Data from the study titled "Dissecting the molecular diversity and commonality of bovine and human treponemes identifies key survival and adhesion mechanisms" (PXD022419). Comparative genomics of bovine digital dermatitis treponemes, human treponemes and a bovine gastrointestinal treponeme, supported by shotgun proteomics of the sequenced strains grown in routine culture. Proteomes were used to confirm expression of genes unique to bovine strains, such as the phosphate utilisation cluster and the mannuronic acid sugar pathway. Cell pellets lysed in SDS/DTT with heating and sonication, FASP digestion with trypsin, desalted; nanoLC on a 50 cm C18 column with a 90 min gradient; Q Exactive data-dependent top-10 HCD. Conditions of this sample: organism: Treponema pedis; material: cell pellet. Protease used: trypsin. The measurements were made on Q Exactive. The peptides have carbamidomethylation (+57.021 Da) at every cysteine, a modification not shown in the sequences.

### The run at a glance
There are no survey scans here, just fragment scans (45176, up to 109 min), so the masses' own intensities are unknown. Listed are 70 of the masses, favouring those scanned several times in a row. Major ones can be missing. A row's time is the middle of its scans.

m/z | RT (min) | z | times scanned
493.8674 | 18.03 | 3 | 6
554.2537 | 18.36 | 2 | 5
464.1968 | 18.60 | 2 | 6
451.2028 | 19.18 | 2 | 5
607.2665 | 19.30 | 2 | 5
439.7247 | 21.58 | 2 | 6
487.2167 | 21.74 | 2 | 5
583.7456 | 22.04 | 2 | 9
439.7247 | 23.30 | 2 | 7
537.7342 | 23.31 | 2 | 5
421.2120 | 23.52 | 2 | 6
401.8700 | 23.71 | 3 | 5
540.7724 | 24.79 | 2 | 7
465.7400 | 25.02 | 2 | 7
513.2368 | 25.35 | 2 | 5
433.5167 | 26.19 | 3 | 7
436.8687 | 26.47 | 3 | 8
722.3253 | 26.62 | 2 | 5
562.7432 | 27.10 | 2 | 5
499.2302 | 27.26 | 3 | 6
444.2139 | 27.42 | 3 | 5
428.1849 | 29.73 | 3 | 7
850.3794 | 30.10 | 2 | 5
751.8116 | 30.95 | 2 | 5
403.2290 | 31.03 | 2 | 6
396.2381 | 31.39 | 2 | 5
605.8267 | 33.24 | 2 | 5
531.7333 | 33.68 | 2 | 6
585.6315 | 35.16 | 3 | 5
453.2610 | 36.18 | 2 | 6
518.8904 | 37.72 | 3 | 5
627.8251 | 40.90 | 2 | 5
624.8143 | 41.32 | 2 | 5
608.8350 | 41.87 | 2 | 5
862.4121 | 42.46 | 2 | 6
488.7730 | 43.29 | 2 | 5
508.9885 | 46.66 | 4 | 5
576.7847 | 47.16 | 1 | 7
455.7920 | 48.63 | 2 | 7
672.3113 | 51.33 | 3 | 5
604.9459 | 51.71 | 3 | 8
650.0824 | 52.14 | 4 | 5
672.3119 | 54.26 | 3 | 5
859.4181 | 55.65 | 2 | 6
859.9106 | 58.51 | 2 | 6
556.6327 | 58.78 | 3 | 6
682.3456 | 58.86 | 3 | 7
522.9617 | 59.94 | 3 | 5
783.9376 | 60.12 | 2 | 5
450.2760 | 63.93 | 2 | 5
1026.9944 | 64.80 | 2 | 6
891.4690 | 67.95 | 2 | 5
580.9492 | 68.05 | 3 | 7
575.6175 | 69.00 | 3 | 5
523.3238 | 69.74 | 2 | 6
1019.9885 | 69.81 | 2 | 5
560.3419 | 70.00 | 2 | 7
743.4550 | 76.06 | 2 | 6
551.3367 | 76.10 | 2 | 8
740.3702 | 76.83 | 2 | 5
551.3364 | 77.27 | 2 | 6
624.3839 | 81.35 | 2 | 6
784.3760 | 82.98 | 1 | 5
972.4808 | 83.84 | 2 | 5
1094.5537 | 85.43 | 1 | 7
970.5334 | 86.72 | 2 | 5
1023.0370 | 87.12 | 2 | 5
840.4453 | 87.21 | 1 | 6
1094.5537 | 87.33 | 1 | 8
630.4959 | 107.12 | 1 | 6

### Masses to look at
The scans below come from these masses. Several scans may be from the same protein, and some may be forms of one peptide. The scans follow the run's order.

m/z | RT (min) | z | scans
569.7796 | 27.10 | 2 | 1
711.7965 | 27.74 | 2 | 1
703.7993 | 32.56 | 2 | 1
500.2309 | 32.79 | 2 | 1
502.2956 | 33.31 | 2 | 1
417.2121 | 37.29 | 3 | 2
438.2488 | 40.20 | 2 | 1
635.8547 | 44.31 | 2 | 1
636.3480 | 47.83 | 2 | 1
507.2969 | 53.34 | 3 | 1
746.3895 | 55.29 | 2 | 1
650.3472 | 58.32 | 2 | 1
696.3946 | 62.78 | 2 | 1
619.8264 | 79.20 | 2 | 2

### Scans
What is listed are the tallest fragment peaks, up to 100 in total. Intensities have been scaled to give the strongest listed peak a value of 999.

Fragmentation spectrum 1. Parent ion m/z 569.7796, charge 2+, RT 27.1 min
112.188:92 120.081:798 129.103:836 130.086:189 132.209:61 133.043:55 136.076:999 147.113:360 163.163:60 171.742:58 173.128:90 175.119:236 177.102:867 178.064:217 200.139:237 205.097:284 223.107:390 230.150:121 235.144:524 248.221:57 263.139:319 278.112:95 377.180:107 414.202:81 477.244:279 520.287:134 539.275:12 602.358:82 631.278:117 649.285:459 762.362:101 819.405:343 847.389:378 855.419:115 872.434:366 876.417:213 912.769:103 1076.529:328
Assigned peaks:
ion	m/z
y1 +K	147.113
y6	762.362
y7 +N	876.417
b2 +VY	263.139
b3 +N	377.180
y1-H2O	129.103
y1-NH3	130.086
a2	235.144
imm. Y	136.076
Top hit: VYNENRSEK
Estimated confidence: 45%
Competing matches: something unlisted (prob. 55%)
From: a variant or close relative of Benzoyl-CoA reductase, subunit C (HMPREF9195_01437, A0AA87NRR8, Treponema medium), if the peptide is right

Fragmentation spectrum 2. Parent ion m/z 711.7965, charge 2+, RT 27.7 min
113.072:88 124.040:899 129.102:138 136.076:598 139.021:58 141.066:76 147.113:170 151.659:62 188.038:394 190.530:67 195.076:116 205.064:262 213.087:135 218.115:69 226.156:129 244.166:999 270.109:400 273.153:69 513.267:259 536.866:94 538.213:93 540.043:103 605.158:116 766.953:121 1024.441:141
Assigned peaks:
ion	m/z
y1 +K	147.113
y2 +P	244.166
y5 +GPD	513.267
b2 +GM[Oxidation]	205.064
y1-H2O	129.102
y2-H2O	226.156
b2-CH4SO	141.066
b3-CH4SO	270.109
Top hit: GM[Oxidation]EGENEFGPDPK
Estimated confidence: 90%
Competing matches: n/a
From: Aminopeptidase C (TPE_0618, S6A830, Treponema pedis)

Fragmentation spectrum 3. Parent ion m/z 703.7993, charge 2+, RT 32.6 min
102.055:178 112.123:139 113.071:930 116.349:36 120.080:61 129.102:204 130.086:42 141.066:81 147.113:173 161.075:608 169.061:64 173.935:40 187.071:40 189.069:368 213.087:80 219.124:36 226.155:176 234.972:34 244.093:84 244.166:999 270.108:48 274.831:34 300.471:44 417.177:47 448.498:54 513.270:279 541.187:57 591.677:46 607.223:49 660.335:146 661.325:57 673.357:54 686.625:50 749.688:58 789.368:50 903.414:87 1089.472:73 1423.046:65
Relative to scan 2, this peptide measures about 15.99 Da lighter. Shared peaks include that scan's y1, y2 and y5. Shifted by that mass: scan 2's b2 to 189.069.
Assigned peaks:
ion	m/z
y1 +K	147.113
y2 +P	244.166
y5 +GPD	513.270
y6 +F	660.335
y7 +E	789.368
y8 +N	903.414
y10 +GE	1089.472
b2 +GM	189.069
y1-H2O	129.102
y1-NH3	130.086
y2-H2O	226.155
a2	161.075
internal-EG-H2O	169.061
internal-EG	187.071
internal-PD	213.087
internal-EN	244.093
internal-GPD	270.108
internal-FGPD	417.177
imm. E	102.055
imm. F	120.080
Top hit: GMEGENEFGPDPK
Estimated confidence: 99%
Competing matches: n/a
From: Aminopeptidase C (TPE_0618, S6A830, Treponema pedis)

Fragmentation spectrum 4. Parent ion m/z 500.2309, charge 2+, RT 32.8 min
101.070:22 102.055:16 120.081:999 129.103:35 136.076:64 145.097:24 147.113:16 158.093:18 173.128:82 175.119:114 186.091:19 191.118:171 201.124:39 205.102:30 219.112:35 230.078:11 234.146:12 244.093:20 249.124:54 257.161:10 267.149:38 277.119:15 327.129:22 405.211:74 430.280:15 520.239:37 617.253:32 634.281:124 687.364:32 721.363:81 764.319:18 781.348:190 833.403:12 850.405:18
Assigned peaks:
ion	m/z
y1 +R	175.119
y3 +TE	405.211
y4 +D	520.239
y5 +N	634.281
y6 +F	781.348
b2 +AF	219.112
y1-NH3	158.093
y5-NH3	617.253
y6-NH3	764.319
a2	191.118
internal-ND	230.078
imm. E	102.055
imm. F	120.081
Top hit: AFFNDTER
Estimated confidence: 99%
Competing matches: n/a
From: Cysteine--tRNA ligase (cysS, S5ZYS9, Treponema pedis)

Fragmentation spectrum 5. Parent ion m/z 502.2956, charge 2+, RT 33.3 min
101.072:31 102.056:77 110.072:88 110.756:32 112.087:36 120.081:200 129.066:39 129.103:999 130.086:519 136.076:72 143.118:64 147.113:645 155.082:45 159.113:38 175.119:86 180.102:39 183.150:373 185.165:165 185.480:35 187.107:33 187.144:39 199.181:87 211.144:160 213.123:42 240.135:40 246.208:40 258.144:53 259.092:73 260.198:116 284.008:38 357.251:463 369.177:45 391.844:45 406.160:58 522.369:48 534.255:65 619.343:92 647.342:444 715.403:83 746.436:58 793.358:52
Assigned peaks:
ion	m/z
y1 +K	147.113
y2 +I	260.198
y3 +P	357.251
y6 +EFI	746.436
b2 +KE	258.144
b4 +EF	534.255
b5 +I	647.342
y1-H2O	129.103
y1-NH3	130.086
b2-H2O	240.135
b3-H2O	369.177
a5	619.343
internal-IP-CO	183.150
internal-IP	211.144
internal-EE	259.092
internal-EEF	406.160
imm. E	102.056
imm. F	120.081
Top hit: KEEFIPIK
Estimated confidence: 99%
Competing matches: n/a
From: Cysteine--tRNA ligase (cysS, S5ZYS9, Treponema pedis)

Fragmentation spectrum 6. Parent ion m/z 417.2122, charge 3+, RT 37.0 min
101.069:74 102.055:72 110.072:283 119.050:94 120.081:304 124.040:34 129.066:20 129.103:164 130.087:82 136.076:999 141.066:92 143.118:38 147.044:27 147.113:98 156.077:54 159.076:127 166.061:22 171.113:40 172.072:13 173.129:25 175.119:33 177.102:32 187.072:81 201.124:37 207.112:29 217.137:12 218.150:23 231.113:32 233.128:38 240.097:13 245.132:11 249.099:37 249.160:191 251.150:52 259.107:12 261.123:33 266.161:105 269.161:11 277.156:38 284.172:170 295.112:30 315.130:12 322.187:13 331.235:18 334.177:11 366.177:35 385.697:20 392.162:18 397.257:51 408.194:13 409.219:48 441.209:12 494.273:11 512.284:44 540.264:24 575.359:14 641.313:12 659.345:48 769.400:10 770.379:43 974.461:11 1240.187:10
Assigned peaks:
ion	m/z
y1 +K	147.113
y2 +H	284.172
y3 +I	397.257
y4 +D	512.284
b2 +YL	277.156
b3 +G	334.177
y1-H2O	129.103
y1-NH3	130.087
y2-H2O	266.161
y4-H2O	494.273
y6-H2O	769.400
y6-NH3	770.379
y6-NH3++	385.697
a2	249.160
internal-LG-CO	143.118
internal-GE-CO	159.076
internal-LG	171.113
internal-GE	187.072
internal-IH	251.150
internal-GEQ	315.130
internal-DIH	366.177
imm. E	102.055
imm. H	110.072
imm. F	120.081
imm. Y	136.076
Top hit: YLGEQFDIHK
Estimated confidence: 99%
Competing matches: n/a
From: Cysteine--tRNA ligase (cysS, S5ZYS9, Treponema pedis)

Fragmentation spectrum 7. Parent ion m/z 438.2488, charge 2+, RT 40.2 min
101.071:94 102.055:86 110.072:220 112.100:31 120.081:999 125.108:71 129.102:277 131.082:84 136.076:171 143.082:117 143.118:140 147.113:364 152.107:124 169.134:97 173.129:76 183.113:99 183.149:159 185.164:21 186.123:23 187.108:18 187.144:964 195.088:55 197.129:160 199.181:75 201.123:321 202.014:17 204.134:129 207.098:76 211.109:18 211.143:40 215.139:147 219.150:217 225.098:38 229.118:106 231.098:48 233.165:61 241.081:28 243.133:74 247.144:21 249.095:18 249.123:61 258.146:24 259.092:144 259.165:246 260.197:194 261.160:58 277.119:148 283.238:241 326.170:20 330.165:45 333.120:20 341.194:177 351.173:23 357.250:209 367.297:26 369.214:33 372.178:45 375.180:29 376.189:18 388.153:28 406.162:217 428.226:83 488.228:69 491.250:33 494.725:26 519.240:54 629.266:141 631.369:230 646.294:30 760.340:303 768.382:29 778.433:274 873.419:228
Against scan 5, the neutral mass is about 128.09 Da lighter. Shared peaks include scan 5's y1, y2 and y3. Moved by the same mass: scan 5's b4 to 406.162 (b3 here), b5 to 519.240 (b4 here).
Assigned peaks:
ion	m/z
y1 +K	147.113
y2 +I	260.197
y3 +P	357.250
b2 +EE	259.092
b3 +F	406.162
b4 +I	519.240
y1-H2O	129.102
b2-H2O	241.081
b3-H2O	388.153
a1	102.055
a2	231.098
a4	491.250
imm. F	120.081
Top hit: EEFIPIK
Estimated confidence: 65%
Competing matches: something unlisted (prob. 35%)
From: Cysteine--tRNA ligase (cysS, S5ZYS9, Treponema pedis), if the peptide is right

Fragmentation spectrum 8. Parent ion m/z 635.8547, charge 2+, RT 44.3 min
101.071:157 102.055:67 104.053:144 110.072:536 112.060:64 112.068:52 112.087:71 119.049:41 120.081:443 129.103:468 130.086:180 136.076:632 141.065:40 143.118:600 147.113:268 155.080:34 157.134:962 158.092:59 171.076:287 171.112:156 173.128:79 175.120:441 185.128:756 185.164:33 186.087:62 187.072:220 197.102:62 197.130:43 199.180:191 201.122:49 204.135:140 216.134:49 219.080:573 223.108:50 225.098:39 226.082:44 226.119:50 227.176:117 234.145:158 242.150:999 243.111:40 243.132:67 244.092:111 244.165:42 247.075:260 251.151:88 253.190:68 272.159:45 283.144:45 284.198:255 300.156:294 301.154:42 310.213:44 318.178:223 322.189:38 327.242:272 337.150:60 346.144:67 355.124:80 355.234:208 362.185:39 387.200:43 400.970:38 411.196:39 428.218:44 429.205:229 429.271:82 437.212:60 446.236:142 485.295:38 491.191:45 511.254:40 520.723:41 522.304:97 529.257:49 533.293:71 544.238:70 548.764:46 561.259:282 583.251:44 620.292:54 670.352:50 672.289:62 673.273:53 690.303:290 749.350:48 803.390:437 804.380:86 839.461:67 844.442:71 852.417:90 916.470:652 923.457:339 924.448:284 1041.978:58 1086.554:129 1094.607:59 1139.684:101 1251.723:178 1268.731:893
Assigned peaks:
ion	m/z
y1 +K	147.113
y2 +G	204.135
y3 +N	318.178
y4 +Q	446.236
y5 +D	561.259
y6 +E	690.303
y7 +L	803.390
y8 +I	916.470
b2 +AL	185.128
b3 +G	242.150
b4 +I	355.234
y1-H2O	129.103
y1-NH3	130.086
y3-NH3	301.154
y4-NH3	429.205
y5-NH3	544.238
y6-H2O	672.289
y6-NH3	673.273
a2	157.134
a4	327.242
internal-LGI	284.198
imm. Q	101.071
imm. E	102.055
Top hit: ALGIILEDQNGK
Estimated confidence: 99%
Competing matches: n/a
From: Cysteine--tRNA ligase (cysS, S5ZYS9, Treponema pedis)

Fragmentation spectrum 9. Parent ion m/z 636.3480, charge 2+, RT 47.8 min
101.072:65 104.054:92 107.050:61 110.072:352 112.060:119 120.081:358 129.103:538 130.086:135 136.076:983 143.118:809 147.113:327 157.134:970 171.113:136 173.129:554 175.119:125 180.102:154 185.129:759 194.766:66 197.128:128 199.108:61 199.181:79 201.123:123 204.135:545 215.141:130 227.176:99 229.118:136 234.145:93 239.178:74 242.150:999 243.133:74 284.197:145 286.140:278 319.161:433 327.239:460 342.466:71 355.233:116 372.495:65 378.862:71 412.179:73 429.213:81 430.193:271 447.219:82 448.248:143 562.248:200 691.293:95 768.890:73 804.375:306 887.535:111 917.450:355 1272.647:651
Relative to scan 8, this peptide measures about 0.99 Da heavier. Recurring here: that scan's b2, b3, b4, y1 and y2. Moved by the same mass: scan 8's y3 to 319.161, y4 to 447.219, y5 to 562.248, y6 to 691.293, y7 to 804.375.
Assigned peaks:
ion	m/z
y1 +K	147.113
y2 +G	204.135
y3 +N[Deamidated]	319.161
y4 +Q	447.219
y5 +D	562.248
y6 +E	691.293
y7 +L	804.375
y8 +I	917.450
b2 +AL	185.129
b3 +G	242.150
b4 +I	355.233
y1-H2O	129.103
y1-NH3	130.086
y4-H2O	429.213
y4-NH3	430.193
a2	157.134
a4	327.239
internal-LG-CO	143.118
internal-LG	171.113
internal-II-CO	199.181
internal-LE-CO	215.141
internal-II	227.176
internal-LE	243.133
internal-LGI	284.197
imm. Q	101.072
Top hit: ALGIILEDQN[Deamidated]GK
Estimated confidence: 99%
Competing matches: n/a
From: Cysteine--tRNA ligase (cysS, S5ZYS9, Treponema pedis)

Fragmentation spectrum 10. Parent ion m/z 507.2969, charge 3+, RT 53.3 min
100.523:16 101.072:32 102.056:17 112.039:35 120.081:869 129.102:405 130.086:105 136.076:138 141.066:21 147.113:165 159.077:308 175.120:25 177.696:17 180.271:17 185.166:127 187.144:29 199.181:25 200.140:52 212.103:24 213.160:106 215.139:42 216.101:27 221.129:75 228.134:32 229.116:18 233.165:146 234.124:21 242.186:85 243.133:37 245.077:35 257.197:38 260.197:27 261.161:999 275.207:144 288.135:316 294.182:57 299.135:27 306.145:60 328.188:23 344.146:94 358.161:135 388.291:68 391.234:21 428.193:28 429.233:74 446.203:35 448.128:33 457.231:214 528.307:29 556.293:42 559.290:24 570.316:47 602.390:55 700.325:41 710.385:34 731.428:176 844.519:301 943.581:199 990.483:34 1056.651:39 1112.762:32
Assigned peaks:
ion	m/z
y1 +K	147.113
y2 +K	275.207
y3 +I	388.291
y5 +DV	602.390
y6 +E	731.428
y7 +L	844.519
y8 +V	943.581
y9 +I	1056.651
b2 +SA	159.077
b3 +G	216.101
y1-H2O	129.102
y1-NH3	130.086
y2-H2O	257.197
b2-H2O	141.066
b4-H2O	299.135
b5-H2O	446.203
b6-H2O	559.290
internal-GTF-H2O	288.135
internal-GTF	306.145
internal-DVI	328.188
internal-EDV	344.146
internal-LED	358.161
internal-VLED	457.231
imm. E	102.056
imm. F	120.081
Top hit: SAGTFIVLEDVIKK
Estimated confidence: 99%
Competing matches: n/a
From: Cysteine--tRNA ligase (cysS, S5ZYS9, Treponema pedis)

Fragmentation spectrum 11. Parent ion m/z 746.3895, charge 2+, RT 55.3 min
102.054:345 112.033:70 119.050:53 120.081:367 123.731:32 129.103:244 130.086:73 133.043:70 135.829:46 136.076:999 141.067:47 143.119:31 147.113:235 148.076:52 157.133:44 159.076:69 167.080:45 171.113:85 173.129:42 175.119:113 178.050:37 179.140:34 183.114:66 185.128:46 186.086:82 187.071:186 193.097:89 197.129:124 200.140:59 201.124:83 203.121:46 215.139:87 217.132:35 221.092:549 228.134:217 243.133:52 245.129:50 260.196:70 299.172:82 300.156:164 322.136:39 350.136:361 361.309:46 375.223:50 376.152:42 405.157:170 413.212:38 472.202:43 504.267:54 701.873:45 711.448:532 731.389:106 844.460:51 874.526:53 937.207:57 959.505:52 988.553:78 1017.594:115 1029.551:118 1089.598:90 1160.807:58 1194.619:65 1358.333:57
Assigned peaks:
ion	m/z
y1 +K	147.113
y2 +L	260.196
y3 +D	375.223
y4 +E	504.267
y6 +NL	731.389
y9 +ANI	1029.551
b2 +YG	221.092
b3 +E	350.136
y1-H2O	129.103
y1-NH3	130.086
a2	193.097
a3	322.136
internal-LAN	299.172
internal-GEL	300.156
internal-ANIN	413.212
internal-NLED	472.202
imm. E	102.054
imm. Y	136.076
Top hit: YGELANINLEDLK
Estimated confidence: 99%
Competing matches: n/a
From: Cysteine--tRNA ligase (cysS, S5ZYS9, Treponema pedis)

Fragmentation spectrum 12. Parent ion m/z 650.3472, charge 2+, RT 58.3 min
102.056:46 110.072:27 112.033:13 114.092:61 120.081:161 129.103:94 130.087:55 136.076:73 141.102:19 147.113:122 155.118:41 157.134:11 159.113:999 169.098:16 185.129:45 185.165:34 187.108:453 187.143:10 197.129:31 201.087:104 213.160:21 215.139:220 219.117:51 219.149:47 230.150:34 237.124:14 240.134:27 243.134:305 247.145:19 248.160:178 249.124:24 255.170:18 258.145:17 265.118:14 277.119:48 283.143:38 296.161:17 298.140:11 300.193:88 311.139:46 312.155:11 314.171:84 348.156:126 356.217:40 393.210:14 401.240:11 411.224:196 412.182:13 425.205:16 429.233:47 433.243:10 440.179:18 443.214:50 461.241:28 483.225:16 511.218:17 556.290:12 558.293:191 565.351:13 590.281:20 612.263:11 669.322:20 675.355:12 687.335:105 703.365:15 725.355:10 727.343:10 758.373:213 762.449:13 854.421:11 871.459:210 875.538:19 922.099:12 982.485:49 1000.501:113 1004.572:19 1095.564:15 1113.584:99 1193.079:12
Assigned peaks:
ion	m/z
y1 +K	147.113
y2 +T	248.160
y3 +Y	411.224
y4 +F	558.293
y5 +E	687.335
y6 +A	758.373
y7 +I	871.459
y8 +E	1000.501
y9 +L	1113.584
b2 +SV	187.108
b3 +L	300.193
b4 +E	429.233
y1-H2O	129.103
y1-NH3	130.087
y2-H2O	230.150
y3-H2O	393.210
y5-H2O	669.322
y8-H2O	982.485
y9-H2O	1095.564
b2-H2O	169.098
a2	159.113
a4	401.240
internal-IA-CO	157.134
internal-IA	185.129
internal-VL-CO	185.165
internal-AE	201.087
internal-VL	213.160
internal-LE-CO	215.139
internal-YT-CO	237.124
internal-LE	243.134
internal-EF-CO	249.124
internal-YT	265.118
internal-EF	277.119
internal-FY-CO	283.143
internal-EIA-H2O	296.161
internal-FY	311.139
internal-EIA	314.171
internal-AEF	348.156
internal-LEI	356.217
internal-EFY	440.179
internal-EIAE	443.214
internal-IAEF	461.241
internal-AEFY	511.218
imm. E	102.056
imm. F	120.081
imm. Y	136.076
Top hit: SVLEIAEFYTK
Estimated confidence: 99%
Competing matches: n/a
From: Cysteine--tRNA ligase (cysS, S5ZYS9, Treponema pedis)

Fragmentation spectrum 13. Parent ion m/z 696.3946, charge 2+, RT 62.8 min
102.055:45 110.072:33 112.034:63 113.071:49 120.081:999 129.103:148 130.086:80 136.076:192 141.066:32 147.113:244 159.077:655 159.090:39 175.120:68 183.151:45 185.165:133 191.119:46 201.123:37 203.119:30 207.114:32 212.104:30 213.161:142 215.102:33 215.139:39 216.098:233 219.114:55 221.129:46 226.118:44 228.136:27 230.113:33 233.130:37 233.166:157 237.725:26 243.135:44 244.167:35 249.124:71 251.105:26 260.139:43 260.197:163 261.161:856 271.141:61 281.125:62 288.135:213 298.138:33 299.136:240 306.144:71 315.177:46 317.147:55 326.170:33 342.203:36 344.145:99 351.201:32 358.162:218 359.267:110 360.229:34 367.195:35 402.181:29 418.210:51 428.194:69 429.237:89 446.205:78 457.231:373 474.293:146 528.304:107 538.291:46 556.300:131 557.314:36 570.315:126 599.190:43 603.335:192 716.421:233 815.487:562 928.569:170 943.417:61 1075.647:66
Relative to scan 10, this peptide measures about 128.09 Da lighter. The peaks in common include that scan's b2, b3 and y1. Moved by the same mass: that scan's y3 to 260.197 (y2 here), y5 to 474.293 (y4 here), y6 to 603.335 (y5 here), y7 to 716.421 (y6 here), y8 to 815.487 (y7 here).
Assigned peaks:
ion	m/z
y1 +K	147.113
y2 +I	260.197
y3 +V	359.267
y4 +D	474.293
y5 +E	603.335
y6 +L	716.421
y7 +V	815.487
y8 +I	928.569
y9 +F	1075.647
b2 +SA	159.077
b3 +G	216.098
b4 +T	317.147
y1-H2O	129.103
y1-NH3	130.086
b2-H2O	141.066
b4-H2O	299.136
b5-H2O	446.205
internal-IV-CO	185.165
internal-AGT-H2O	212.104
internal-IV	213.161
internal-DV	215.102
internal-LE-CO	215.139
internal-TF-CO	221.129
internal-AGT	230.113
internal-FI-CO	233.166
internal-LE	243.135
internal-TF	249.124
internal-FI	261.161
internal-GTF-H2O	288.135
internal-GTF	306.144
internal-VLE	342.203
internal-EDV	344.145
internal-LED	358.162
internal-FIV	360.229
internal-VLED	457.231
imm. E	102.055
imm. F	120.081
Top hit: SAGTFIVLEDVIK
Estimated confidence: 99%
Competing matches: n/a
From: Cysteine--tRNA ligase (cysS, S5ZYS9, Treponema pedis)

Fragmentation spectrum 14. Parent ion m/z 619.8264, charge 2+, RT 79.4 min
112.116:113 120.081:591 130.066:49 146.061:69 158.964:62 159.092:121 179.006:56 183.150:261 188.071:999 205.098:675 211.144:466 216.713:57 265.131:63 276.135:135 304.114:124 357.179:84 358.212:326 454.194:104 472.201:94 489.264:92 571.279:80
Assigned peaks: none made
Top hit: no reliable match

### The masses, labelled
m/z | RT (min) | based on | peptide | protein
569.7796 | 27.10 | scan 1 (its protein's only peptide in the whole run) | VYNENRSEK (only a guess) | a variant or close relative of Benzoyl-CoA reductase, subunit C (A0AA87NRR8), if the peptide is right (rests on one peptide)
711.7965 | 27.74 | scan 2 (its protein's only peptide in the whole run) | GM[Oxidation]EGENEFGPDPK | Aminopeptidase C (S6A830) (rests on one peptide)
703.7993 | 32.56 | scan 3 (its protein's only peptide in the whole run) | GMEGENEFGPDPK | Aminopeptidase C (S6A830) (rests on one peptide)
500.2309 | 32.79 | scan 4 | AFFNDTER | cysS
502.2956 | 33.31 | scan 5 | KEEFIPIK | cysS
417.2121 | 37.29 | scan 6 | YLGEQFDIHK | cysS
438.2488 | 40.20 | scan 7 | EEFIPIK (uncertain) | cysS, if the peptide is right
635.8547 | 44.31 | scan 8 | ALGIILEDQNGK | cysS
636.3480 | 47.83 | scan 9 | ALGIILEDQN[Deamidated]GK | cysS
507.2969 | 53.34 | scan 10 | SAGTFIVLEDVIKK | cysS
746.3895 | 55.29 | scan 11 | YGELANINLEDLK | cysS
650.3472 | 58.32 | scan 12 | SVLEIAEFYTK | cysS
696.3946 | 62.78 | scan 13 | SAGTFIVLEDVIK | cysS
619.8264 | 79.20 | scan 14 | not assigned | -

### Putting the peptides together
- Scans 4, 5, 6, 8, 9, 10, 11, 12 and 13: 8 peptides of Cysteine--tRNA ligase (cysS, S5ZYS9, Treponema pedis). These scans cover residues 13-20, 95-113, 162-174, 229-238, 283-296 and 478-489 of its 495 residues. Scan 7 may belong here too.